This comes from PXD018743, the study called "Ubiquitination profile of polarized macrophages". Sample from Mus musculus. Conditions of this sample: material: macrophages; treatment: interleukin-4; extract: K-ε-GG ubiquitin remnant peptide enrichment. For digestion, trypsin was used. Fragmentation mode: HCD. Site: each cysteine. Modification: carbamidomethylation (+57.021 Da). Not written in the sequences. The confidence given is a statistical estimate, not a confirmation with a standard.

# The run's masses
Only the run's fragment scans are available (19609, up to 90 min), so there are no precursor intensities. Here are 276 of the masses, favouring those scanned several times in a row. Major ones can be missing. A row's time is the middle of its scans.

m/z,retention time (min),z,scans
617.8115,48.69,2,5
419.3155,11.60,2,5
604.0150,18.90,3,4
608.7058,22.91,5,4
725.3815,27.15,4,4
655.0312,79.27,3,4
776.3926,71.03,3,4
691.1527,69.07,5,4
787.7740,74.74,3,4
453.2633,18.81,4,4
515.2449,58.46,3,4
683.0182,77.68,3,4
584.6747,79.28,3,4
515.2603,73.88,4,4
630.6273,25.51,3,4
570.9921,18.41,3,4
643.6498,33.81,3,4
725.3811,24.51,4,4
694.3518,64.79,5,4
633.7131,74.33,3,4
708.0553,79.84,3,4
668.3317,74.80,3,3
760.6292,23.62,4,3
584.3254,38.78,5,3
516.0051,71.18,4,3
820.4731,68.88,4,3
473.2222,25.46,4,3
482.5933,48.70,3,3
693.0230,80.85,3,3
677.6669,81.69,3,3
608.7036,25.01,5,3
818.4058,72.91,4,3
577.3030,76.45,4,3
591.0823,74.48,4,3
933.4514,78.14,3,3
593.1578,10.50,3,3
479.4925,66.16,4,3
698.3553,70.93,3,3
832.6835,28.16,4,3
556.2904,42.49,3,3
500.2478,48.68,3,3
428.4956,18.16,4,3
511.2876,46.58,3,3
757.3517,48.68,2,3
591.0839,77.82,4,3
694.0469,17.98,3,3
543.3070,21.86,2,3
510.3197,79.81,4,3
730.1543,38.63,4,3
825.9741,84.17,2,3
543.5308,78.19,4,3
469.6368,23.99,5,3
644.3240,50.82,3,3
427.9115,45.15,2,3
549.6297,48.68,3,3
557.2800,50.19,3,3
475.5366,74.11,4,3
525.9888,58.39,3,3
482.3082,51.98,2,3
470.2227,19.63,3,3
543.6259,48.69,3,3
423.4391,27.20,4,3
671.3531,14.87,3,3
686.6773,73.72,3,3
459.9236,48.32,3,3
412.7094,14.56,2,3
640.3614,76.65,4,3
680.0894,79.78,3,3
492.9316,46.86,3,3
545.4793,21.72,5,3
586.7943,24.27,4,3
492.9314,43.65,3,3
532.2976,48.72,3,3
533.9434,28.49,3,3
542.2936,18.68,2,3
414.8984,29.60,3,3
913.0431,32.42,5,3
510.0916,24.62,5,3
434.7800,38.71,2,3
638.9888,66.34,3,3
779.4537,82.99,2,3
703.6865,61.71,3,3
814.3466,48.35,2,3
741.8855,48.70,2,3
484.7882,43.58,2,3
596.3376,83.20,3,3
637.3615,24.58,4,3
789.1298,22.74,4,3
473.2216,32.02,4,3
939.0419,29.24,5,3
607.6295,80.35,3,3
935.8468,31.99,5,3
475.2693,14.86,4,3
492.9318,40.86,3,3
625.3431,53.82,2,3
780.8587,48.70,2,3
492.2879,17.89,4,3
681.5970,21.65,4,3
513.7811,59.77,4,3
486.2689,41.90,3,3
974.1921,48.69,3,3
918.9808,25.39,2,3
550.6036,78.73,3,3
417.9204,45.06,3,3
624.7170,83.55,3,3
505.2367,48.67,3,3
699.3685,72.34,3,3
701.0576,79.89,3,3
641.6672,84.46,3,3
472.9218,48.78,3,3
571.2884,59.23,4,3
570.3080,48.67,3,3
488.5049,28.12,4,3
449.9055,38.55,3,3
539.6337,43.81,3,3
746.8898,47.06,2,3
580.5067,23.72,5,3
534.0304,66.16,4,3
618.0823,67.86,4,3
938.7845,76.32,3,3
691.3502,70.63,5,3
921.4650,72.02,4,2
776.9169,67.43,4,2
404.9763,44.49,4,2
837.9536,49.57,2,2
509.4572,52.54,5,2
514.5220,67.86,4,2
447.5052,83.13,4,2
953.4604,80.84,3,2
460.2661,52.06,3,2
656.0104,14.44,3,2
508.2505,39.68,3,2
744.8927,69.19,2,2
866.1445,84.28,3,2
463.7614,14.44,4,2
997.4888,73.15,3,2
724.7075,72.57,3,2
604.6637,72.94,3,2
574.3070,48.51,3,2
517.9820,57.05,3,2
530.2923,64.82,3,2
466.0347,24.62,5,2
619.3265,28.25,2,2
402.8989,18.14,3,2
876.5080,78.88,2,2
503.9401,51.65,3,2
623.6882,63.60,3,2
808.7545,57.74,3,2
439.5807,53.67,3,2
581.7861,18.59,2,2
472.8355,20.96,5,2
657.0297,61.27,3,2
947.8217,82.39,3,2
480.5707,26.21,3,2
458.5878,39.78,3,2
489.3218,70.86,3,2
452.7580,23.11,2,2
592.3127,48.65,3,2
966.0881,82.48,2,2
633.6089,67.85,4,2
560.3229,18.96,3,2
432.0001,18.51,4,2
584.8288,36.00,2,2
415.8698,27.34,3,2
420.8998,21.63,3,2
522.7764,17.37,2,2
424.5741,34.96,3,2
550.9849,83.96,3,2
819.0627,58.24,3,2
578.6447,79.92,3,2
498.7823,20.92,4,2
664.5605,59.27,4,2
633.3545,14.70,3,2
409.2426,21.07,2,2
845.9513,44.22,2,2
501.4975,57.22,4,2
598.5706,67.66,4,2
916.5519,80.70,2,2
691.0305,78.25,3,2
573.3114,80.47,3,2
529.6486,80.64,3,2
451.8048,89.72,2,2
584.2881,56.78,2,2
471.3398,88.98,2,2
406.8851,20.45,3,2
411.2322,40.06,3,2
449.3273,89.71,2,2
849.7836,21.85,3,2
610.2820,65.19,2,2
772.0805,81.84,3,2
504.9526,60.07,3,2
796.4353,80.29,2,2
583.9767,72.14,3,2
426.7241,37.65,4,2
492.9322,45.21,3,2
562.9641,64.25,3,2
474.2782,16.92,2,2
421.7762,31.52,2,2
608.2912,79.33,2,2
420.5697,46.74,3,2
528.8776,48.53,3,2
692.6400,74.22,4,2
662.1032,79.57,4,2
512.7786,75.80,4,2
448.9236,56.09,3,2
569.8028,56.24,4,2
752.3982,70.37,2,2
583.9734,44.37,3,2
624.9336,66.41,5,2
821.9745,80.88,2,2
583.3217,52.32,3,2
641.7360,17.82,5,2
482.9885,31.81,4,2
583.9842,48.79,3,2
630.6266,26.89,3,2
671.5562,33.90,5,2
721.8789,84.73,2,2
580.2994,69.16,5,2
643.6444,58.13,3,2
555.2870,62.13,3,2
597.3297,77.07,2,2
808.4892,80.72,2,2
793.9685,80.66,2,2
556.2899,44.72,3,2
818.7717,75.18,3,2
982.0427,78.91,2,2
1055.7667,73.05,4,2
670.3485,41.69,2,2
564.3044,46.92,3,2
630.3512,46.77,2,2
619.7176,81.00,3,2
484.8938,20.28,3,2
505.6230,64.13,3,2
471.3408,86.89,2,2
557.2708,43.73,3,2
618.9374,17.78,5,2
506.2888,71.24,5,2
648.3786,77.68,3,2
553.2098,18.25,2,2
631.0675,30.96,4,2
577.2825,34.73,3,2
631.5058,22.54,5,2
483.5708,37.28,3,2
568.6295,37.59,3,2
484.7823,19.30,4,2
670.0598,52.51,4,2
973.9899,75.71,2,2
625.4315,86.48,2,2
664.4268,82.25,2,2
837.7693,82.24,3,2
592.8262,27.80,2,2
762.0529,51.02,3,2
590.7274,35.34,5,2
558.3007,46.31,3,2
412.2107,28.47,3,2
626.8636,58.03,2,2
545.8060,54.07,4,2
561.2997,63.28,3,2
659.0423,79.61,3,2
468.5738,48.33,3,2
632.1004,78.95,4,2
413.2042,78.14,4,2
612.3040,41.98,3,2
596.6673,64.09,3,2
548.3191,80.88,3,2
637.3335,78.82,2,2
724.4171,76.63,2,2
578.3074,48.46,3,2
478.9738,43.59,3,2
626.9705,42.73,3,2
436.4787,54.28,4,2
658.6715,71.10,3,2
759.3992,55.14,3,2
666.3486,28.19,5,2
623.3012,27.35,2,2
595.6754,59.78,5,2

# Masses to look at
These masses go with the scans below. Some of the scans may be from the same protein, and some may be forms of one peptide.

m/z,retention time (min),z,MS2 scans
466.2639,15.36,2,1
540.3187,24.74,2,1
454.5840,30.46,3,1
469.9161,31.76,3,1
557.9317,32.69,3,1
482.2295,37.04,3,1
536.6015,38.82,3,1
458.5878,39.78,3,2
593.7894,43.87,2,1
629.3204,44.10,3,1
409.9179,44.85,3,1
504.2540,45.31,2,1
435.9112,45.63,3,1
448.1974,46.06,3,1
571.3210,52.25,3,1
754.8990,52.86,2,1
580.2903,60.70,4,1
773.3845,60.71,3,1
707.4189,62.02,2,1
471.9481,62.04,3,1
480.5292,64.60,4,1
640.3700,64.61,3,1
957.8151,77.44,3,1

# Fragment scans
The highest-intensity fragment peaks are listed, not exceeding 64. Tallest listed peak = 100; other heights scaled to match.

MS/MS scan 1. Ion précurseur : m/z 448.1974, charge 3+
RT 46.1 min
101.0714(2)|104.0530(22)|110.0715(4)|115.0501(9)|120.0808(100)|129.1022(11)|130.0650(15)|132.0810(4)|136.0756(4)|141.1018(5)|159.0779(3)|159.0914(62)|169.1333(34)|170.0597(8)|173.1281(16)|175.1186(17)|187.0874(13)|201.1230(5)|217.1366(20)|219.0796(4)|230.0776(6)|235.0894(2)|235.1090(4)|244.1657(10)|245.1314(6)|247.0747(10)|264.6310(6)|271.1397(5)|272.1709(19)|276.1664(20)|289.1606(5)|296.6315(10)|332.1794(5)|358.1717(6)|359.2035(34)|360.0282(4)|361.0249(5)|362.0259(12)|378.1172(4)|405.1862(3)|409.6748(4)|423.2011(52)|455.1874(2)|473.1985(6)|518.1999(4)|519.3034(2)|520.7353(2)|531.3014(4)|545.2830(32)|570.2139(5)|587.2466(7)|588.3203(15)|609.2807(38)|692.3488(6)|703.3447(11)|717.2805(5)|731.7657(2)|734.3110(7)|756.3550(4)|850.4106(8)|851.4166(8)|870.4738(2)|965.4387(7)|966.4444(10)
Marked peaks: 175.1186 [y1] | 276.1664 [y2] | 423.2011 [y3] | 609.2807 [y4] | 756.3550 [y5] | 358.1717 [b2] | 473.1985 [b3] | 587.2466 [b4] | 734.3110 [b5] | 359.2035 [y3-CH4SO] | 545.2830 [y4-CH4SO] | 296.6315 [y4-NH3++] | 692.3488 [y5-CH4SO] | 455.1874 [b3-H2O] | 570.2139 [b4-NH3] | 717.2805 [b5-NH3] | 230.0776 [internal DN] | 104.0530 [imm. M] | 120.0808 [imm. F] | 159.0914 [imm. W]
Best match: DK[GG]DNFWM[Oxidation]TR
Posterior probability: 99%
Competing matches: none in contention

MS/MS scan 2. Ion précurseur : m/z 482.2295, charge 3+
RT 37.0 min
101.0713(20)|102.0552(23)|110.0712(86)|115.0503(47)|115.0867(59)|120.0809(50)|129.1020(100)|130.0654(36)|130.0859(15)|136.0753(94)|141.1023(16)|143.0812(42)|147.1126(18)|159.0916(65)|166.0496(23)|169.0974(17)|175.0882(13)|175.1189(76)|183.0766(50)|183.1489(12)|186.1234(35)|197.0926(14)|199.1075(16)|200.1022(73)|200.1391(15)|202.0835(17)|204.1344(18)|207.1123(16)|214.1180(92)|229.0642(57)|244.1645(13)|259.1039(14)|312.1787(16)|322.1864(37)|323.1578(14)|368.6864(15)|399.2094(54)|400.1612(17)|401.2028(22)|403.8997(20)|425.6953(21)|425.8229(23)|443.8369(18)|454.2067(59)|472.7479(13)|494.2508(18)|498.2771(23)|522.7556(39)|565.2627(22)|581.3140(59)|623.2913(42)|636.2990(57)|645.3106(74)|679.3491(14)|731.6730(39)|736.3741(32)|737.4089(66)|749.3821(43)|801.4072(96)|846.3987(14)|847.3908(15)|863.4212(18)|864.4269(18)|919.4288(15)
Marked peaks: 175.1189 [y1] | 312.1787 [y2] | 399.2094 [y3] | 498.2771 [y4] | 645.3106 [y5] | 323.1578 [y5++] | 801.4072 [y7] | 401.2028 [y7++] | 494.2508 [y8++] | 522.7556 [y9++] | 623.2913 [y11++] | 200.1022 [b2] | 581.3140 [y5-CH4SO] | 737.4089 [y7-CH4SO] | 183.0766 [b2-NH3] | 259.1039 [internal SNG] | 101.0713 [imm. Q] | 110.0712 [imm. H] | 159.0916 [imm. W]
Best match: AQSNGWGVM[Oxidation]VSHR
Posterior probability: 99%
Competing matches: none in contention

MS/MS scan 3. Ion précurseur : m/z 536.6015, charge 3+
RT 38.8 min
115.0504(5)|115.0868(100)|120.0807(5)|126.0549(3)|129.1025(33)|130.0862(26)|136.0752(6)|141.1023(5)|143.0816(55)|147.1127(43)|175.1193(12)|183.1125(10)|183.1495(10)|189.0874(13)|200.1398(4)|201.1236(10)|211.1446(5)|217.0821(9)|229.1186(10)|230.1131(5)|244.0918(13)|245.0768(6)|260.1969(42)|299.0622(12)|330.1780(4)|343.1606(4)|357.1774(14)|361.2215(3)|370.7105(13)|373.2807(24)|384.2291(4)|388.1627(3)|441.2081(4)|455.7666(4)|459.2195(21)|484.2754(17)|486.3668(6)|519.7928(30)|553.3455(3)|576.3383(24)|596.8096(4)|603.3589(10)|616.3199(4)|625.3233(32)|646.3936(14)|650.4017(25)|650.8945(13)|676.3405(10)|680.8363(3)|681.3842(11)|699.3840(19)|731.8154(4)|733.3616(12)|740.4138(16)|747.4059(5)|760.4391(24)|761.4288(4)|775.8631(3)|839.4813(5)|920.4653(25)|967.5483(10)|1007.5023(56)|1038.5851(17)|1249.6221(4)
Marked peaks: 147.1127 [y1] | 260.1969 [y2] | 373.2807 [y3] | 486.3668 [y4] | 646.3936 [y5] | 760.4391 [y6] | 920.4653 [y7] | 1007.5023 [y8] | 625.3233 [y9++] | 733.3616 [y11++] | 143.0816 [b2] | 230.1131 [b3] | 129.1025 [y1-H2O] | 130.0862 [y1-NH3] | 616.3199 [y9-H2O++] | 680.8363 [y10-H2O++] | 115.0868 [a2] | 189.0874 [internal SE-CO] | 217.0821 [internal SE] | 330.1780 [internal K[GG]S] | 388.1627 [internal NCL] | 441.2081 [internal SEK[GG]-H2O] | 459.2195 [internal SEK[GG]]
Best match: AASEK[GG]SCNCLLLK
Posterior probability: 99%
Competing matches: none in contention

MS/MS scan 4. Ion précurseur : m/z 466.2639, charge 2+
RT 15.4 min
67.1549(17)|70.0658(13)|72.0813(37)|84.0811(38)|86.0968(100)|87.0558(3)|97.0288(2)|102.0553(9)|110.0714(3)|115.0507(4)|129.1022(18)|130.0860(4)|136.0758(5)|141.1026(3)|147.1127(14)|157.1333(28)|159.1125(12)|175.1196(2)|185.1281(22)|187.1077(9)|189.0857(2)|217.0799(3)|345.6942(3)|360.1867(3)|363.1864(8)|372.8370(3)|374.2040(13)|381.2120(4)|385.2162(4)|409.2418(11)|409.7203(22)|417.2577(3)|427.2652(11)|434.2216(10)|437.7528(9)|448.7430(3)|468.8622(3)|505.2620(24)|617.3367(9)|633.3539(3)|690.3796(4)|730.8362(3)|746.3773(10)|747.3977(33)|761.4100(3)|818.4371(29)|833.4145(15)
Marked peaks: 147.1127 [y1] | 363.1864 [y3] | 434.2216 [y4] | 505.2620 [y5] | 747.3977 [y6] | 374.2040 [y6++] | 818.4371 [y7] | 409.7203 [y7++] | 185.1281 [b2] | 427.2652 [b3] | 129.1022 [y1-H2O] | 130.0860 [y1-NH3] | 157.1333 [a2] | 189.0857 [internal SE-CO] | 217.0799 [internal SE] | 385.2162 [internal AK[GG]A] | 84.0811 [imm. K-NH3] | 86.0968 [imm. L/I] | 102.0553 [imm. E]
Best match: IAK[GG]AASEK
Posterior probability: 99%
Competing matches: none in contention

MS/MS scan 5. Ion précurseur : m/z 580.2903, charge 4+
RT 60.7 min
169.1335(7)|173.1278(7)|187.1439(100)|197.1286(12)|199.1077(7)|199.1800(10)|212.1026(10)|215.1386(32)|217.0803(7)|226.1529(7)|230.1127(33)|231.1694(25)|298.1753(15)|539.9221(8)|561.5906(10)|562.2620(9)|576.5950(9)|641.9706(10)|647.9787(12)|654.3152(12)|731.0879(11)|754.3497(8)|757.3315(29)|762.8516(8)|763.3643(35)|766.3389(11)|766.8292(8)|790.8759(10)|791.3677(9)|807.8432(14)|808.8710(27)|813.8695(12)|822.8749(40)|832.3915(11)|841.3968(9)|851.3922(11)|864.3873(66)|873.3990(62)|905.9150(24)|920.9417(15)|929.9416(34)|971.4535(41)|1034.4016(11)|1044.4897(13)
Marked peaks: 231.1694 [y2] | 1034.4016 [b8] | 766.3389 [b12++] | 822.8749 [b13++] | 873.3990 [b14++] | 929.9416 [b15++] | 1044.4897 [b17++] | 757.3315 [b12-H2O++] | 813.8695 [b13-H2O++] | 864.3873 [b14-H2O++] | 920.9417 [b15-H2O++] | 971.4535 [b16-H2O++] | 187.1439 [internal TI-CO] | 197.1286 [internal TI-H2O] | 199.1077 [internal PT] | 212.1026 [internal TQ-H2O] | 215.1386 [internal TI] | 230.1127 [internal TQ]
Best match: TM[Oxidation]DRFDDHK[GG]GPTITLTQIV
Posterior probability: 90%
Competing matches: none in contention

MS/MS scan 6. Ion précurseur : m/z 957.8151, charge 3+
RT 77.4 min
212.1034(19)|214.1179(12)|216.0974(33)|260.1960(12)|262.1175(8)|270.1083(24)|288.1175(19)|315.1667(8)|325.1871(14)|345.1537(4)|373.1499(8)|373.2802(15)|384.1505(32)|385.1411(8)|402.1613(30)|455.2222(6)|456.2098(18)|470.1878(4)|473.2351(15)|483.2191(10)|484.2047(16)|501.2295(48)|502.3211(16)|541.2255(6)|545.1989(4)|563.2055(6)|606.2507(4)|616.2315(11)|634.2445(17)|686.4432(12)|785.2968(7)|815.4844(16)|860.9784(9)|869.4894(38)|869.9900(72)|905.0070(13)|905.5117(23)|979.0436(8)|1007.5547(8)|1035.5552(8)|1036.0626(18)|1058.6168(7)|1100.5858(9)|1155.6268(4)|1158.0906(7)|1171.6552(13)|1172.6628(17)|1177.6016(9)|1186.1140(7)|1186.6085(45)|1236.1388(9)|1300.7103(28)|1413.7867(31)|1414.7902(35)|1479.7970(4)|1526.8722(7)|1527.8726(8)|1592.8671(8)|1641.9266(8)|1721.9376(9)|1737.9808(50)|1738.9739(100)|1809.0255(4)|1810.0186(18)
Marked peaks: 260.1960 [y2] | 373.2802 [y3] | 502.3211 [y4] | 686.4432 [y6] | 815.4844 [y7] | 1171.6552 [y9] | 1300.7103 [y10] | 1413.7867 [y11] | 1526.8722 [y12] | 1737.9808 [y14] | 869.4894 [y14++] | 1809.0255 [y15] | 905.0070 [y15++] | 1035.5552 [y18++] | 1186.1140 [y21++] | 288.1175 [b3] | 402.1613 [b4] | 501.2295 [b5] | 860.9784 [y14-NH3++] | 1177.6016 [y21-NH3++] | 270.1083 [b3-H2O] | 384.1505 [b4-H2O] | 483.2191 [b5-H2O] | 484.2047 [b5-NH3] | 541.2255 [b6-NH3] | 785.2968 [b8-NH3] | 473.2351 [a5] | 212.1034 [internal PN] | 214.1179 [internal NV] | 216.0974 [internal TN] | 262.1175 [internal GGF] | 315.1667 [internal TNV] | 325.1871 [internal PNI] | 869.9900 [y14++ iso1] | 905.5117 [y15++ iso1] | 1036.0626 [y18++ iso1] | 1172.6628 [y9 iso1] | 1414.7902 [y11 iso1] | 1527.8726 [y12 iso1] | 1738.9739 [y14 iso1]
Best match: DATNVGDEGGFAPNILENK[GG]EALELLK
Posterior probability: 99%
Competing matches: none in contention

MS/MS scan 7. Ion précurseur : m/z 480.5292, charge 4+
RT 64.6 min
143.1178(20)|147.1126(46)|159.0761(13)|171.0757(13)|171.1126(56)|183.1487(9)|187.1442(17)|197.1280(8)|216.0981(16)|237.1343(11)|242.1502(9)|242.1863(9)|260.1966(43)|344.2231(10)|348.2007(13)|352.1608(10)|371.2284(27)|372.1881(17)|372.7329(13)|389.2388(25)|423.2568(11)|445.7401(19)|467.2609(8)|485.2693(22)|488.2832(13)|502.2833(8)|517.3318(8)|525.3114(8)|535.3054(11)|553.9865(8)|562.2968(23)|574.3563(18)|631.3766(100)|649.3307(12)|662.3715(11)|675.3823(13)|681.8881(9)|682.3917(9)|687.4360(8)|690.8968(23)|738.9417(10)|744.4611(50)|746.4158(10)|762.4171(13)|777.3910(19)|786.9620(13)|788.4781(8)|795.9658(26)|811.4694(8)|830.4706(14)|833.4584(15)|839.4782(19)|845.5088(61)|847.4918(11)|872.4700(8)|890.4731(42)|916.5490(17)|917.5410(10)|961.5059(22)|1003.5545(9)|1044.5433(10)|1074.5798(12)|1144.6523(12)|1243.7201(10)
Marked peaks: 147.1126 [y1] | 260.1966 [y2] | 389.2388 [y3] | 631.3766 [y4] | 744.4611 [y5] | 372.7329 [y5++] | 845.5088 [y6] | 423.2568 [y6++] | 916.5490 [y7] | 1144.6523 [y9] | 1243.7201 [y10] | 690.8968 [y11++] | 795.9658 [y13++] | 839.4782 [y14++] | 171.1126 [b2] | 242.1502 [b3] | 890.4731 [b9] | 445.7401 [b9++] | 1003.5545 [b10] | 502.2833 [b10++] | 1074.5798 [b11] | 242.1863 [y2-H2O] | 371.2284 [y3-H2O] | 681.8881 [y11-H2O++] | 786.9620 [y13-H2O++] | 872.4700 [b9-H2O] | 143.1178 [a2] | 159.0761 [internal AS] | 216.0981 [internal GAS] | 237.1343 [internal HV] | 348.2007 [internal PLH] | 352.1608 [internal HVD] | 372.1881 [internal K[GG]E] | 467.2609 [internal LK[GG]E-H2O] | 485.2693 [internal LK[GG]E] | 562.2968 [internal PLHVD] | 675.3823 [internal PLHVDL] | 682.3917 [y11-H2O++ iso1]
Best match: LGASPLHVDLATLK[GG]ELK
Posterior probability: 99%
Competing matches: none in contention

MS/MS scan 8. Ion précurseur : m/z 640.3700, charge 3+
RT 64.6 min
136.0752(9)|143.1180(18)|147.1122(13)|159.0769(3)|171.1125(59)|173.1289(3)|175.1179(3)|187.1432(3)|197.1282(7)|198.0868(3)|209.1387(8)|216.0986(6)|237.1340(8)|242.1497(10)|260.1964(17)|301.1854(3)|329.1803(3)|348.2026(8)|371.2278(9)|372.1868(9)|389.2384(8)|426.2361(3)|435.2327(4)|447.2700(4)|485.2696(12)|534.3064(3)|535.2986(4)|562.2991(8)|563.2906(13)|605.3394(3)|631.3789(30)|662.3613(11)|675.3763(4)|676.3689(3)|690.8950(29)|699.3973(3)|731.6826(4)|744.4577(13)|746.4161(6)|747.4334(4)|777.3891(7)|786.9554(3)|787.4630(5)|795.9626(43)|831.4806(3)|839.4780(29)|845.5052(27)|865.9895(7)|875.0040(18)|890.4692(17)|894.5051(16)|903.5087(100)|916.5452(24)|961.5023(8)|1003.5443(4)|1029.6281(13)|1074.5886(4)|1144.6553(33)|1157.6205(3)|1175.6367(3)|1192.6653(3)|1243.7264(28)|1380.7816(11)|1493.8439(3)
Same neutral mass as scan 7, at another charge and at about the same time. Recurring here: scan 7's y5, y6, y7, y9, y10, y11++, y13++ and y14++.
Marked peaks: 147.1122 [y1] | 260.1964 [y2] | 389.2384 [y3] | 631.3789 [y4] | 744.4577 [y5] | 845.5052 [y6] | 916.5452 [y7] | 1029.6281 [y8] | 1144.6553 [y9] | 1243.7264 [y10] | 1380.7816 [y11] | 690.8950 [y11++] | 747.4334 [y12++] | 795.9626 [y13++] | 839.4780 [y14++] | 875.0040 [y15++] | 903.5087 [y16++] | 171.1125 [b2] | 242.1497 [b3] | 329.1803 [b4] | 426.2361 [b5] | 676.3689 [b7] | 890.4692 [b9] | 1003.5443 [b10] | 1074.5886 [b11] | 1175.6367 [b12] | 371.2278 [y3-H2O] | 786.9554 [y13-H2O++] | 865.9895 [y15-H2O++] | 894.5051 [y16-H2O++] | 1157.6205 [b12-H2O] | 143.1180 [a2] | 301.1854 [a4] | 159.0769 [internal AS] | 198.0868 [internal GAS-H2O] | 209.1387 [internal HV-CO] | 216.0986 [internal GAS] | 237.1340 [internal HV] | 348.2026 [internal PLH] | 372.1868 [internal K[GG]E] | 435.2327 [internal SPLH] | 447.2700 [internal PLHV] | 485.2696 [internal LK[GG]E] | 562.2991 [internal PLHVD] | 675.3763 [internal PLHVDL] | 787.4630 [y13-H2O++ iso1]
Best match: LGASPLHVDLATLK[GG]ELK
Posterior probability: 99%
Competing matches: none in contention

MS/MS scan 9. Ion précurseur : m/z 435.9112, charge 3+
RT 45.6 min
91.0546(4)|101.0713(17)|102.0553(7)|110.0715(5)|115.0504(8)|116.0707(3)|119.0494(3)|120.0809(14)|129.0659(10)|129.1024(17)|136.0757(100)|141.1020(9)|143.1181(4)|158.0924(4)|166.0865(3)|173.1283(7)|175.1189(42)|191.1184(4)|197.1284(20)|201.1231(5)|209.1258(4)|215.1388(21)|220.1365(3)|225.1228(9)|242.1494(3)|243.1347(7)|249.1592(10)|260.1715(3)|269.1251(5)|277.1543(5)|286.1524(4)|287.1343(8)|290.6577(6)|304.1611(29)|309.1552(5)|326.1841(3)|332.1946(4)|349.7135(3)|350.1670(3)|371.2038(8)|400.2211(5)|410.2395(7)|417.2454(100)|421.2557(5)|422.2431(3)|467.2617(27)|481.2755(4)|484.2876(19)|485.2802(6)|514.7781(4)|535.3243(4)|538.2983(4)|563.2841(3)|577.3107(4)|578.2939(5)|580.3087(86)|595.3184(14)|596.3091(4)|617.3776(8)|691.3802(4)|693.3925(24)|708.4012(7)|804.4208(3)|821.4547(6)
Marked peaks: 175.1189 [y1] | 304.1611 [y2] | 417.2454 [y3] | 209.1258 [y3++] | 580.3087 [y4] | 290.6577 [y4++] | 693.3925 [y5] | 821.4547 [y6] | 243.1347 [b2] | 158.0924 [y1-NH3] | 286.1524 [y2-H2O] | 287.1343 [y2-NH3] | 400.2211 [y3-NH3] | 563.2841 [y4-NH3] | 804.4208 [y6-NH3] | 225.1228 [b2-H2O] | 467.2617 [b3-H2O] | 595.3184 [b4-H2O] | 596.3091 [b4-NH3] | 708.4012 [b5-H2O] | 102.0553 [a1] | 215.1388 [a2] | 242.1494 [internal QL] | 249.1592 [internal LY-CO] | 277.1543 [internal LY] | 371.2038 [internal K[GG]Q] | 484.2876 [internal LK[GG]Q] | 101.0713 [imm. Q] | 136.0757 [imm. Y]
Best match: ELK[GG]QLYLER
Posterior probability: 99%
Competing matches: none in contention

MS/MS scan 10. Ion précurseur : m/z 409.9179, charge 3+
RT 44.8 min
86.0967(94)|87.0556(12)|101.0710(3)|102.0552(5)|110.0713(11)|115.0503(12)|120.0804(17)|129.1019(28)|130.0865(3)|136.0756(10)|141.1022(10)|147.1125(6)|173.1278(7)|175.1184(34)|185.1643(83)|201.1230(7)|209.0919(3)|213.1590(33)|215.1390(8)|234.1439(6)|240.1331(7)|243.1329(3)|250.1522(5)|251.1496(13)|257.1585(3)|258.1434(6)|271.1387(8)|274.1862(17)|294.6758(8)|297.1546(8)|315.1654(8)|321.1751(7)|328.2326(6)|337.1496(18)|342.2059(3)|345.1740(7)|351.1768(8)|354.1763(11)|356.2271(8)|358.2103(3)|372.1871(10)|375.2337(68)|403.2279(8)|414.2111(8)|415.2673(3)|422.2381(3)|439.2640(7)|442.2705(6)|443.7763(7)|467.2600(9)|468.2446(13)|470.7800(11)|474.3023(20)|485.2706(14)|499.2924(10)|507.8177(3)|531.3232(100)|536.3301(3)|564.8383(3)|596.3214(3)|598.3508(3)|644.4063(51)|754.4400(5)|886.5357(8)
Marked peaks: 175.1184 [y1] | 274.1862 [y2] | 375.2337 [y3] | 474.3023 [y4] | 531.3232 [y5] | 644.4063 [y6] | 886.5357 [y7] | 443.7763 [y7++] | 564.8383 [y9++] | 213.1590 [b2] | 754.4400 [b6] | 257.1585 [y2-NH3] | 358.2103 [y3-NH3] | 499.2924 [y8-H2O++] | 185.1643 [a2] | 173.1278 [internal VT-CO] | 201.1230 [internal VT] | 215.1390 [internal LE-CO] | 240.1331 [internal GVT-H2O] | 243.1329 [internal LE] | 258.1434 [internal GVT] | 328.2326 [internal K[GG]L-CO] | 354.1763 [internal EK[GG]-H2O] | 356.2271 [internal K[GG]L] | 372.1871 [internal EK[GG]] | 467.2600 [internal LEK[GG]-H2O] | 485.2706 [internal LEK[GG]] | 598.3508 [internal LEK[GG]L] | 86.0967 [imm. L/I] | 102.0552 [imm. E]
Best match: VLEK[GG]LGVTVR
Posterior probability: 99%
Competing matches: none in contention

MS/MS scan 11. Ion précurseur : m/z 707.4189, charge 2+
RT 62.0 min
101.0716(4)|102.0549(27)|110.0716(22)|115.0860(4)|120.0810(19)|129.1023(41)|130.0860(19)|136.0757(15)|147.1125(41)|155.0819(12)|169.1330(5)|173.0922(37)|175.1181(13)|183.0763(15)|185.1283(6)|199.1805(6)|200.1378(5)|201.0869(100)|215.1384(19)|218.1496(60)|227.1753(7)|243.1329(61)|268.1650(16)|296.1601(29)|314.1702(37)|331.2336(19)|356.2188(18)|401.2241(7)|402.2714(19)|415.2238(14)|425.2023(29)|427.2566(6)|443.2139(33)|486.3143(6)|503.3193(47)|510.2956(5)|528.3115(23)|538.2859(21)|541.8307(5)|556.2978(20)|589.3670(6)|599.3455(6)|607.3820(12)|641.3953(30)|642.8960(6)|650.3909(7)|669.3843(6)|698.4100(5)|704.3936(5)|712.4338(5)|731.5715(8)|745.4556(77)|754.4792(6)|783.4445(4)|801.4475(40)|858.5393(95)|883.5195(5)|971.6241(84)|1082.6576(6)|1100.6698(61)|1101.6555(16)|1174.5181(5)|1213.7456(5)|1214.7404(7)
Marked peaks: 147.1125 [y1] | 218.1496 [y2] | 331.2336 [y3] | 402.2714 [y4] | 503.3193 [y5] | 745.4556 [y6] | 858.5393 [y7] | 971.6241 [y8] | 486.3143 [y8++] | 1100.6698 [y9] | 1213.7456 [y10] | 607.3820 [y10++] | 642.8960 [y11++] | 201.0869 [b2] | 314.1702 [b3] | 443.2139 [b4] | 556.2978 [b5] | 669.3843 [b6] | 129.1023 [y1-H2O] | 130.0860 [y1-NH3] | 200.1378 [y2-H2O] | 1082.6576 [y9-H2O] | 541.8307 [y9-H2O++] | 183.0763 [b2-H2O] | 296.1601 [b3-H2O] | 425.2023 [b4-H2O] | 538.2859 [b5-H2O] | 102.0549 [a1] | 173.0922 [a2] | 698.4100 [p-H2O++] | 185.1283 [internal AL] | 199.1805 [internal LL-CO] | 215.1384 [internal LE-CO] | 227.1753 [internal LL] | 243.1329 [internal LE] | 356.2188 [internal LEL] | 427.2566 [internal ALEL] | 528.3115 [internal LK[GG]TA] | 1214.7404 [y10 iso1]
Best match: EALELLK[GG]TAIAK
Posterior probability: 99%
Competing matches: none in contention

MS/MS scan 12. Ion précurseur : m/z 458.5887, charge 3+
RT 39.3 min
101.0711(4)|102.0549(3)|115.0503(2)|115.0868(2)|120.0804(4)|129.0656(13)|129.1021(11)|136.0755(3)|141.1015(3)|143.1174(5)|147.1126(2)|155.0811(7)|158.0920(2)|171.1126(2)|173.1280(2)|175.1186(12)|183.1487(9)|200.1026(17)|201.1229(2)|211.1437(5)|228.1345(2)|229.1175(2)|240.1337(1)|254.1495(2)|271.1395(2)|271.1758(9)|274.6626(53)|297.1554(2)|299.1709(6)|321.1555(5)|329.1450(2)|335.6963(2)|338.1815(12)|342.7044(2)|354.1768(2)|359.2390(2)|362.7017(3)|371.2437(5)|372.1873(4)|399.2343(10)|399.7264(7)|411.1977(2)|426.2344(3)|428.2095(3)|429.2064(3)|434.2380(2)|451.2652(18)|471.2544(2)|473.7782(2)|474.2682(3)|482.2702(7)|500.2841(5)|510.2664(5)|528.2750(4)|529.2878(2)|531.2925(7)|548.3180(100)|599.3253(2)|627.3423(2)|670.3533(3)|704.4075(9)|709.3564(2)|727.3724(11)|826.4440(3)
Marked peaks: 175.1186 [y1] | 338.1815 [y2] | 451.2652 [y3] | 548.3180 [y4] | 274.6626 [y4++] | 704.4075 [y6] | 473.7782 [y7++] | 129.0656 [b2] | 200.1026 [b3] | 299.1709 [b4] | 428.2095 [b5] | 670.3533 [b6] | 727.3724 [b7] | 826.4440 [b8] | 158.0920 [y1-NH3] | 321.1555 [y2-NH3] | 434.2380 [y3-NH3] | 531.2925 [y4-NH3] | 529.2878 [y8-H2O++] | 709.3564 [b7-H2O] | 101.0711 [a2] | 271.1758 [a4] | 143.1174 [internal AV-CO] | 171.1126 [internal AV] | 183.1487 [internal PL-CO] | 201.1229 [internal VE-CO] | 211.1437 [internal PL] | 228.1345 [internal GAV] | 229.1175 [internal VE] | 254.1495 [internal GVP] | 354.1768 [internal EK[GG]-H2O] | 372.1873 [internal EK[GG]] | 399.2343 [internal K[GG]GV] | 411.1977 [internal EK[GG]G-H2O] | 429.2064 [internal EK[GG]G] | 471.2544 [internal VEK[GG]] | 528.2750 [internal VEK[GG]G] | 102.0549 [imm. E] | 136.0755 [imm. Y]
Best match: AGAVEK[GG]GVPLYR
Posterior probability: 99%
Competing matches: none in contention

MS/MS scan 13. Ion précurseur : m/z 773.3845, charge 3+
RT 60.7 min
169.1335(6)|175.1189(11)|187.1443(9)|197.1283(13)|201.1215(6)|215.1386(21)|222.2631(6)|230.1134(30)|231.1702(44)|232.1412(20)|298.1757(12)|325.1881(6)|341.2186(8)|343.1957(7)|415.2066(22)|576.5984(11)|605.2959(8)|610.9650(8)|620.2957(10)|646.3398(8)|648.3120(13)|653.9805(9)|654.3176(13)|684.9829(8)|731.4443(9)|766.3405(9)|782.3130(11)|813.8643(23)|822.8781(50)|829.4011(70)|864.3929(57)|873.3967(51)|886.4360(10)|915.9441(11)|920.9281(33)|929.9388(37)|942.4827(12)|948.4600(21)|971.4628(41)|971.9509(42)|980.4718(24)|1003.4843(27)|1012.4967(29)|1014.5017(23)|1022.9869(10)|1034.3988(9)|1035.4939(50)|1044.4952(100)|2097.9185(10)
The same neutral mass as scan 5, in a different charge state and at about the same time. Shared peaks include that scan's b8, b12++, b13++, b14++, b15++, b17++ and y2.
Marked peaks: 231.1702 [y2] | 782.3130 [b6] | 1034.3988 [b8] | 766.3405 [b12++] | 822.8781 [b13++] | 873.3967 [b14++] | 929.9388 [b15++] | 980.4718 [b16++] | 1044.4952 [b17++] | 341.2186 [y3-H2O] | 813.8643 [b13-H2O++] | 864.3929 [b14-H2O++] | 920.9281 [b15-H2O++] | 971.4628 [b16-H2O++] | 971.9509 [b16-NH3++] | 1035.4939 [b17-H2O++] | 187.1443 [internal TI-CO] | 197.1283 [internal TI-H2O] | 215.1386 [internal TI] | 230.1134 [internal TQ] | 325.1881 [internal LTQ-H2O] | 343.1957 [internal LTQ]
Best match: TM[Oxidation]DRFDDHK[GG]GPTITLTQIV
Posterior probability: 90%
Competing matches: none in contention

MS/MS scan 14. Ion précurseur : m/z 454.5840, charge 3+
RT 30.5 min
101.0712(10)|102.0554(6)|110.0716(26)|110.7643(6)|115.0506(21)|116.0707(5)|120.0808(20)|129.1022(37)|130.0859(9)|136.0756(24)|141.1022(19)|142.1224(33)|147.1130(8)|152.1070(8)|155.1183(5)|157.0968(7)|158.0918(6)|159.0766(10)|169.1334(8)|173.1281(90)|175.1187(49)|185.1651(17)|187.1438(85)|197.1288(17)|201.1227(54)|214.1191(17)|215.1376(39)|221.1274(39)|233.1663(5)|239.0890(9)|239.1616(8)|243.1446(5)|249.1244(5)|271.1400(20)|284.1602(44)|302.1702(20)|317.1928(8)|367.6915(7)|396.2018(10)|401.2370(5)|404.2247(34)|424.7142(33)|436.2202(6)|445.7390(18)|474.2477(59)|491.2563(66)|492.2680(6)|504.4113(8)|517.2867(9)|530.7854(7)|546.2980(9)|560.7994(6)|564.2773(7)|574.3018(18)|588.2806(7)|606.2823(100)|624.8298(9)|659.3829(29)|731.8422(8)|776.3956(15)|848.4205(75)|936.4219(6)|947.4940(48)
Marked peaks: 175.1187 [y1] | 317.1928 [y3] | 404.2247 [y4] | 491.2563 [y5] | 606.2823 [y6] | 848.4205 [y7] | 424.7142 [y7++] | 947.4940 [y8] | 474.2477 [y8++] | 530.7854 [y9++] | 574.3018 [y10++] | 624.8298 [y11++] | 215.1376 [b2] | 302.1702 [b3] | 158.0918 [y1-NH3] | 197.1288 [b2-H2O] | 284.1602 [b3-H2O] | 187.1438 [a2] | 159.0766 [internal SA] | 173.1281 [internal SI-CO] | 201.1227 [internal SI] | 401.2370 [internal TSIV]
Best match: ITSIVK[GG]DSSAAR
Posterior probability: 99%
Competing matches: none in contention

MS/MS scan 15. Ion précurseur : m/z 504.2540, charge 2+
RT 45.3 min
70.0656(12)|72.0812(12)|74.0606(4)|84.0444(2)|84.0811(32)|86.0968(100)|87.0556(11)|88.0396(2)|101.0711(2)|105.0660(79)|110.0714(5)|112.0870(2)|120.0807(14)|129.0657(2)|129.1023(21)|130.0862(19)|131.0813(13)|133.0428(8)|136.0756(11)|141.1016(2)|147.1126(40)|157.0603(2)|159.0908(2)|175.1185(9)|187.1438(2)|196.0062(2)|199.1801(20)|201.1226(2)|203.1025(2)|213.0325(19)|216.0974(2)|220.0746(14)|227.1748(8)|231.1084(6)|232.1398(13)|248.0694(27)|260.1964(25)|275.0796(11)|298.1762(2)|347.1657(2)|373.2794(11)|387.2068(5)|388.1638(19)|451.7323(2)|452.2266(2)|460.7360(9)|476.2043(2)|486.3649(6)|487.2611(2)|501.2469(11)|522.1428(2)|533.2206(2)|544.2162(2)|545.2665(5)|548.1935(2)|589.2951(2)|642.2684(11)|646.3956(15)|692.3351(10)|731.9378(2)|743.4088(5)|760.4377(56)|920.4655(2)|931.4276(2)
Relative to scan 3, the neutral mass is about 600.29 Da lighter. Shared peaks include that scan's y1, y2, y3, y4, y5, y6 and y7.
Marked peaks: 147.1126 [y1] | 260.1964 [y2] | 373.2794 [y3] | 486.3649 [y4] | 646.3956 [y5] | 760.4377 [y6] | 920.4655 [y7] | 460.7360 [y7++] | 248.0694 [b2] | 522.1428 [b4] | 129.1023 [y1-H2O] | 130.0862 [y1-NH3] | 743.4088 [y6-NH3] | 452.2266 [y7-NH3++] | 220.0746 [a2] | 199.1801 [internal LL-CO] | 227.1748 [internal LL] | 275.0796 [internal CN] | 387.2068 [internal CLL] | 388.1638 [internal NCL] | 501.2469 [internal NCLL] | 548.1935 [internal CNCL] | 84.0811 [imm. K-NH3] | 86.0968 [imm. L/I] | 87.0556 [imm. N] | 133.0428 [imm. C(cam)]
Best match: SCNCLLLK
Posterior probability: 99%
Competing matches: none in contention

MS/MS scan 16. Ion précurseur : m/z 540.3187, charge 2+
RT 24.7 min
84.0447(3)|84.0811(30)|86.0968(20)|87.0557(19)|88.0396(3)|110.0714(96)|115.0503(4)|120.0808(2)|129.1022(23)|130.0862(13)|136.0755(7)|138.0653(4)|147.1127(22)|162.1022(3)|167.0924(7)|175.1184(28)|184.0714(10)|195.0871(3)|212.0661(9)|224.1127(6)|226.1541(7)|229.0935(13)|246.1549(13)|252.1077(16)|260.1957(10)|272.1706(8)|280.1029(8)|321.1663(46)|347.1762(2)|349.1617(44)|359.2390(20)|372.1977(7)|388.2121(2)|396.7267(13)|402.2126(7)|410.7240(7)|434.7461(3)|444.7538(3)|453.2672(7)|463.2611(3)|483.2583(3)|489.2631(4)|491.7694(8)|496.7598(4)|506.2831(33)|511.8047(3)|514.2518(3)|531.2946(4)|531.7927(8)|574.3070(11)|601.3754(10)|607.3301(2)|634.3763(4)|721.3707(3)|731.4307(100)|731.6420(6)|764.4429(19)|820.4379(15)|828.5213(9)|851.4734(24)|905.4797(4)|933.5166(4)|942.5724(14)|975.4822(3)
Marked peaks: 147.1127 [y1] | 260.1957 [y2] | 828.5213 [y6] | 942.5724 [y7] | 252.1077 [b2] | 607.3301 [b4] | 721.3707 [b5] | 820.4379 [b6] | 410.7240 [b6++] | 933.5166 [b7] | 129.1022 [y1-H2O] | 130.0862 [y1-NH3] | 347.1762 [b3-H2O] | 402.2126 [b6-NH3++] | 224.1127 [a2] | 84.0811 [imm. K-NH3] | 86.0968 [imm. L/I] | 87.0557 [imm. N] | 110.0714 [imm. H]
Best match: HNLK[GG]NVIK
Posterior probability: 99%
Competing matches: none in contention

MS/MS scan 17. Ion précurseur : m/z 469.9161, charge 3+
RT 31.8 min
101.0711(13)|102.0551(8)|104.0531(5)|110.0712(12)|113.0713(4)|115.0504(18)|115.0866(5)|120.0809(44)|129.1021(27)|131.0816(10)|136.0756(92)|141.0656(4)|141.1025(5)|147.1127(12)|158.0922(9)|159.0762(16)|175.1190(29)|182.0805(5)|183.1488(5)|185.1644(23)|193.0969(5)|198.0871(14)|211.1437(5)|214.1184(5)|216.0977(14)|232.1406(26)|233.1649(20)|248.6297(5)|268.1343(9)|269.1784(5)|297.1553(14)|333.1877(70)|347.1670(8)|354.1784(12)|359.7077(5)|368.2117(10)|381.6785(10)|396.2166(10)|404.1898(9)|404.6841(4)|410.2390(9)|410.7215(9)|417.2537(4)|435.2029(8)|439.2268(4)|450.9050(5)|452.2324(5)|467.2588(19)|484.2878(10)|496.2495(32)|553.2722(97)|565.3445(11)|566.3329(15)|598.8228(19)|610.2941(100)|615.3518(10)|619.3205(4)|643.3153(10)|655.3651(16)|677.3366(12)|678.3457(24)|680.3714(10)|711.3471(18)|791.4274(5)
Marked peaks: 175.1190 [y1] | 232.1406 [y2] | 333.1877 [y3] | 496.2495 [y4] | 248.6297 [y4++] | 553.2722 [y5] | 610.2941 [y6] | 711.3471 [y7] | 484.2878 [b3] | 158.0922 [y1-NH3] | 268.1343 [y5-H2O++] | 347.1670 [y7-H2O++] | 404.1898 [y8-H2O++] | 404.6841 [y8-NH3++] | 354.1784 [b2-NH3] | 467.2588 [b3-NH3] | 565.3445 [b4-H2O] | 566.3329 [b4-NH3] | 680.3714 [b5-NH3] | 101.0711 [a1] | 115.0504 [internal GG] | 131.0816 [internal TG-CO] | 141.0656 [internal TG-H2O] | 159.0762 [internal TG] | 198.0871 [internal NT-H2O] | 214.1184 [internal VN] | 216.0977 [internal NT] | 136.0756 [imm. Y]
Best match: QK[GG]LVNTGGYTGR
Posterior probability: 99%
Competing matches: none in contention

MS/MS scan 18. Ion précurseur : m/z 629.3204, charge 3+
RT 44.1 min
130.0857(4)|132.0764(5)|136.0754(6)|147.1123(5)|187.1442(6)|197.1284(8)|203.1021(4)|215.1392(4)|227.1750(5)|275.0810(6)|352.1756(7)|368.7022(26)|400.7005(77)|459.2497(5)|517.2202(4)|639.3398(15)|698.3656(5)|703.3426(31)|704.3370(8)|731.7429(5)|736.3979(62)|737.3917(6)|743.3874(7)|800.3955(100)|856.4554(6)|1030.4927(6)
Marked peaks: 147.1123 [y1] | 459.2497 [y4] | 703.3426 [y6] | 352.1756 [y6++] | 800.3955 [y7] | 400.7005 [y7++] | 1030.4927 [y9] | 275.0810 [b2] | 517.2202 [b3] | 743.3874 [b5] | 856.4554 [b6] | 130.0857 [y1-NH3] | 736.3979 [y7-CH4SO] | 368.7022 [y7-CH4SO++] | 187.1442 [internal LT-CO] | 197.1284 [internal LT-H2O] | 215.1392 [internal LT] | 227.1750 [internal IL]
Best match: NCK[GG]ILLTEPPM[Oxidation]NPTK
Posterior probability: 99%
Competing matches: none in contention

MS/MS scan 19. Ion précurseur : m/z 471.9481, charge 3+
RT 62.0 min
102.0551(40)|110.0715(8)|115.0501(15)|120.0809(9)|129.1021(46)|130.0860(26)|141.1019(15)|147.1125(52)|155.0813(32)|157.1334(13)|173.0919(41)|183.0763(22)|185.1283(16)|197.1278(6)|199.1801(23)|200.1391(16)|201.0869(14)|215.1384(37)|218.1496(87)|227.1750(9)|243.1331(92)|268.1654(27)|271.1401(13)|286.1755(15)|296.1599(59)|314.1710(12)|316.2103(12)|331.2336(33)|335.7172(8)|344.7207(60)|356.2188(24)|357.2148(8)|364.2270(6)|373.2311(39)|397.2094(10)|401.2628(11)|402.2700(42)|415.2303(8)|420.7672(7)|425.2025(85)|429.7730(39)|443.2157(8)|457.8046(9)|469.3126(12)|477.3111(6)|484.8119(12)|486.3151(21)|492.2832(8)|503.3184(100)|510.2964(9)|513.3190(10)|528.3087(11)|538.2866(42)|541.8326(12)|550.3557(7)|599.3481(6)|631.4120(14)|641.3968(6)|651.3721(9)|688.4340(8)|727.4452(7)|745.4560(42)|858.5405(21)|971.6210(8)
Same neutral mass as scan 11, at another charge and at about the same time. Shared peaks include scan 11's y2, y3, y4, y5, y6, y7, y8 and y8++.
Marked peaks: 147.1125 [y1] | 218.1496 [y2] | 331.2336 [y3] | 402.2700 [y4] | 503.3184 [y5] | 745.4560 [y6] | 373.2311 [y6++] | 858.5405 [y7] | 429.7730 [y7++] | 971.6210 [y8] | 486.3151 [y8++] | 201.0869 [b2] | 314.1710 [b3] | 443.2157 [b4] | 129.1021 [y1-H2O] | 130.0860 [y1-NH3] | 200.1391 [y2-H2O] | 727.4452 [y6-H2O] | 364.2270 [y6-H2O++] | 420.7672 [y7-H2O++] | 477.3111 [y8-H2O++] | 541.8326 [y9-H2O++] | 183.0763 [b2-H2O] | 296.1599 [b3-H2O] | 425.2025 [b4-H2O] | 538.2866 [b5-H2O] | 651.3721 [b6-H2O] | 102.0551 [a1] | 173.0919 [a2] | 286.1755 [a3] | 157.1334 [internal AL-CO] | 185.1283 [internal AL] | 199.1801 [internal LL-CO] | 215.1384 [internal LE-CO] | 227.1750 [internal LL] | 243.1331 [internal LE] | 356.2188 [internal LEL] | 357.2148 [internal TAIA] | 415.2303 [internal K[GG]TA] | 469.3126 [internal LLK[GG]]
Best match: EALELLK[GG]TAIAK
Posterior probability: 99%
Competing matches: none in contention

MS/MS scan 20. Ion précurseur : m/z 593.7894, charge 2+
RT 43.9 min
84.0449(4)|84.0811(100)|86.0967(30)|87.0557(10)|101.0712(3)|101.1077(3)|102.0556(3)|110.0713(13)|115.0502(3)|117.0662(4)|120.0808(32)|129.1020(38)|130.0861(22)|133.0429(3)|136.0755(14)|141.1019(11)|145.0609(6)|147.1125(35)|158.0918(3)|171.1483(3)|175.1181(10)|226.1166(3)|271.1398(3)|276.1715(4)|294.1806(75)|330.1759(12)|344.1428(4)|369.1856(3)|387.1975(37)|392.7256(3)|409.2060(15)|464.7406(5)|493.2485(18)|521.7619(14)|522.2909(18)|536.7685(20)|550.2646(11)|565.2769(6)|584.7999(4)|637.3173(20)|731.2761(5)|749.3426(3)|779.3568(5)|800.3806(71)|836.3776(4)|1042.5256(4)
Marked peaks: 147.1125 [y1] | 294.1806 [y2] | 409.2060 [y3] | 522.2909 [y4] | 637.3173 [y5] | 800.3806 [y6] | 1042.5256 [y7] | 521.7619 [y7++] | 145.0609 [b2] | 387.1975 [b3] | 550.2646 [b4] | 129.1020 [y1-H2O] | 130.0861 [y1-NH3] | 276.1715 [y2-H2O] | 369.1856 [b3-H2O] | 117.0662 [a2] | 344.1428 [internal DLD] | 84.0811 [imm. K-NH3] | 86.0967 [imm. L/I] | 101.1077 [imm. K] | 120.0808 [imm. F] | 136.0755 [imm. Y]
Best match: SGK[GG]YDLDFK
Posterior probability: 99%
Competing matches: none in contention

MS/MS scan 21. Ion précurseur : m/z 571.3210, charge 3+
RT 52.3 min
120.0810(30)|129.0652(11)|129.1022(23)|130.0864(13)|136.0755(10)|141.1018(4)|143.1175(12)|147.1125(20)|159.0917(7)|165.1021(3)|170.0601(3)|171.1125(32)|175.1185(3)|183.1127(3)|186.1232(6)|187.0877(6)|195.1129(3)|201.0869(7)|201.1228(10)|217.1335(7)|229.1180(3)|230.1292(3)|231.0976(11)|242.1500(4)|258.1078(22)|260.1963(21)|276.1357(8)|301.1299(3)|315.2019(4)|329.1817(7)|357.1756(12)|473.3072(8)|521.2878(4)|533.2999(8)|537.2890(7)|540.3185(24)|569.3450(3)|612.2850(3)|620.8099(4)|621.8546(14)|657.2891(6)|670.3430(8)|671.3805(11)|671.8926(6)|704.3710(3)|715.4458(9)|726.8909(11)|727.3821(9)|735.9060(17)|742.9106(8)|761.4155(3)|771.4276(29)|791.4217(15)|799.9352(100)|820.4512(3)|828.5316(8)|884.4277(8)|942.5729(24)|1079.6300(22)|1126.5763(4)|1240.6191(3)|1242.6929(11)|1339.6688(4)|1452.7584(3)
Against scan 16, the neutral mass is about 632.32 Da heavier. Shared peaks include scan 16's y1, y2, y6 and y7. Moved by the same mass: that scan's b2 to 884.4277 (b8 here), b6 to 1452.7584 (b12 here).
Marked peaks: 147.1125 [y1] | 260.1963 [y2] | 473.3072 [y4] | 715.4458 [y5] | 828.5316 [y6] | 942.5729 [y7] | 1079.6300 [y8] | 540.3185 [y8++] | 1242.6929 [y9] | 621.8546 [y9++] | 671.3805 [y10++] | 735.9060 [y11++] | 771.4276 [y12++] | 799.9352 [y13++] | 171.1125 [b2] | 242.1500 [b3] | 884.4277 [b8] | 1452.7584 [b12] | 129.1022 [y1-H2O] | 130.0864 [y1-NH3] | 791.4217 [y13-NH3++] | 143.1175 [a2] | 129.0652 [internal GA] | 201.0869 [internal AE] | 201.1228 [internal EV-CO] | 229.1180 [internal EV] | 258.1078 [internal GAE] | 301.1299 [internal YH] | 357.1756 [internal GAEV] | 136.0755 [imm. Y]
Best match: IGAEVYHNLK[GG]NVIK
Posterior probability: 99%
Competing matches: none in contention

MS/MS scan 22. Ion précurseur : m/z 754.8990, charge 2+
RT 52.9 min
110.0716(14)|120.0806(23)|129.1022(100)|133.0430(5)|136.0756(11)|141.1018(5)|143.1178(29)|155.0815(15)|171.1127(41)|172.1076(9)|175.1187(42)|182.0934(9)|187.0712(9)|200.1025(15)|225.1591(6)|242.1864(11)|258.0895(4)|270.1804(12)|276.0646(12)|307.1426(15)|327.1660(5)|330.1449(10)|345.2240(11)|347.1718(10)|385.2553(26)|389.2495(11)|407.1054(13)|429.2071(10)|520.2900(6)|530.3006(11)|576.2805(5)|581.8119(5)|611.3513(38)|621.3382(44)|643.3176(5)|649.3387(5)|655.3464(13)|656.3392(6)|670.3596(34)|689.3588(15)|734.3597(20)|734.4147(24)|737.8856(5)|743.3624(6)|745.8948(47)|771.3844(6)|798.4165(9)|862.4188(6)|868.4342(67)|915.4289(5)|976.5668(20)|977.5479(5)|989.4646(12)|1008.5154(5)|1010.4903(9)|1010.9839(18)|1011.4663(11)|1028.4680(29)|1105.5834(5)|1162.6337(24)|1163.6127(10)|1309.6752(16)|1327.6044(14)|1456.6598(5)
Marked peaks: 175.1187 [y1] | 389.2495 [y3] | 520.2900 [y4] | 621.3382 [y5] | 734.4147 [y6] | 976.5668 [y7] | 1105.5834 [y8] | 1162.6337 [y9] | 581.8119 [y9++] | 1309.6752 [y10] | 655.3464 [y10++] | 200.1025 [b2] | 347.1718 [b3] | 182.0934 [b2-H2O] | 330.1449 [b3-NH3] | 172.1076 [a2] | 745.8948 [p-H2O++] | 429.2071 [internal GEK[GG]] | 576.2805 [internal FGEK[GG]] | 120.0806 [imm. F]
Best match: QAFGEK[GG]ITMTIR
Posterior probability: 99%
Competing matches: none in contention

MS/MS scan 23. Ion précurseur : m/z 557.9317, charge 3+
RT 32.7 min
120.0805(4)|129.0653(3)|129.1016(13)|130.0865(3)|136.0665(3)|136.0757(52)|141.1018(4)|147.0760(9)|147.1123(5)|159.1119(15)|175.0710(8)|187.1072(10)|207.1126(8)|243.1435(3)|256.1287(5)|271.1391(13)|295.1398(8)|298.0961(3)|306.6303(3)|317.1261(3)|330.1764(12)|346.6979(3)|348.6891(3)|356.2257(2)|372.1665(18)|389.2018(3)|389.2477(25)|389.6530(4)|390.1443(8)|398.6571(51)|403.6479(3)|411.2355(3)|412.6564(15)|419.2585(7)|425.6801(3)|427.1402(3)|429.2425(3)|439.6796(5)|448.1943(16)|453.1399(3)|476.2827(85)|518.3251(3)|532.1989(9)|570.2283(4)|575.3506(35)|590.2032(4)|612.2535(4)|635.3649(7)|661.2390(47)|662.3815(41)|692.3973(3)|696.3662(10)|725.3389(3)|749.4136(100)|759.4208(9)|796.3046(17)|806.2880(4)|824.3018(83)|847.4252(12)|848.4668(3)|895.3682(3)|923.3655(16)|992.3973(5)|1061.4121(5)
Marked peaks: 147.1123 [y1] | 389.2477 [y2] | 476.2827 [y3] | 575.3506 [y4] | 662.3815 [y5] | 749.4136 [y6] | 372.1665 [b3] | 532.1989 [b4] | 661.2390 [b5] | 824.3018 [b6] | 412.6564 [b6++] | 923.3655 [b7] | 129.1016 [y1-H2O] | 130.0865 [y1-NH3] | 806.2880 [b6-H2O] | 403.6479 [b6-H2O++] | 992.3973 [b8-H2O] | 207.1126 [a2] | 796.3046 [a6] | 147.0760 [internal SS-CO] | 159.1119 [internal VS-CO] | 175.0710 [internal SS] | 187.1072 [internal VS] | 298.0961 [internal HC] | 330.1764 [internal SK[GG]] | 411.2355 [internal VSK[GG]-H2O] | 427.1402 [internal HCE] | 429.2425 [internal VSK[GG]] | 453.1399 [internal CEY] | 590.2032 [internal HCEY] | 120.0805 [imm. F] | 136.0757 [imm. Y]
Best match: SFHCEYVSSVSK[GG]K
Posterior probability: 99%
Competing matches: none in contention

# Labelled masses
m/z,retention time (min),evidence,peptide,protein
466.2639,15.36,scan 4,IAK[GG]AASEK,Eno1
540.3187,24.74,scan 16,HNLK[GG]NVIK,Eno1
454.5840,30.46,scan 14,ITSIVK[GG]DSSAAR,Sdcbp
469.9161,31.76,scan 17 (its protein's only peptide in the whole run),QK[GG]LVNTGGYTGR,Slfn8 (or a close relative) (rests on one peptide)
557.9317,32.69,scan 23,SFHCEYVSSVSK[GG]K,Atp6ap1
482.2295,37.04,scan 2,AQSNGWGVM[Oxidation]VSHR,Eno1 (or a close relative)
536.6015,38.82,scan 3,AASEK[GG]SCNCLLLK,Eno1
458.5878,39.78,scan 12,AGAVEK[GG]GVPLYR,Eno1
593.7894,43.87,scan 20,SGK[GG]YDLDFK,Eno1
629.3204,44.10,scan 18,NCK[GG]ILLTEPPM[Oxidation]NPTK,Actr2
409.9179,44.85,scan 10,VLEK[GG]LGVTVR,Actr2
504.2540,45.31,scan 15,SCNCLLLK,Eno1
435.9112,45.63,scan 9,ELK[GG]QLYLER,Actr2
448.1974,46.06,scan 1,DK[GG]DNFWM[Oxidation]TR,Actr2
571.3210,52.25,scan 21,IGAEVYHNLK[GG]NVIK,Eno1
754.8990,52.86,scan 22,QAFGEK[GG]ITMTIR,Sdcbp
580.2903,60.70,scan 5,TM[Oxidation]DRFDDHK[GG]GPTITLTQIV,Atp6ap1
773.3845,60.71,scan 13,TM[Oxidation]DRFDDHK[GG]GPTITLTQIV,Atp6ap1
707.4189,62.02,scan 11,EALELLK[GG]TAIAK,Eno1
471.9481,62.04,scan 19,EALELLK[GG]TAIAK,Eno1
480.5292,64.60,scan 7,LGASPLHVDLATLK[GG]ELK,Atp6ap1
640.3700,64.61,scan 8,LGASPLHVDLATLK[GG]ELK,Atp6ap1
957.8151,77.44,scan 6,DATNVGDEGGFAPNILENK[GG]EALELLK,Eno1

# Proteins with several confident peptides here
- Scans 1, 9, 10 and 18: 4 peptides of Actin-related protein 2 (Actr2, P61161). These scans cover residues 104-118, 320-328, 367-375 and 385-394 of its 394 residues.
- Scans 2, 3, 4, 6, 11, 12, 15, 16, 19, 20 and 21: 10 peptides of Alpha-enolase (Eno1, P17182). These scans cover residues 121-132, 184-197, 203-233, 254-262, 328-343 and 360-372 of its 434 residues. 1 of the peptides could also come from a close relative.
- Scans 5, 7, 8, 13 and 23: 3 peptides of V-type proton ATPase subunit S1 (Atp6ap1, Q9R1Q9). These scans cover residues 146-162, 362-374 and 445-463 of its 463 residues.
- Scans 14 and 22: 2 peptides of Syntenin-1 (Sdcbp, O08992). These scans cover residues 181-192 and 219-230 of its 299 residues.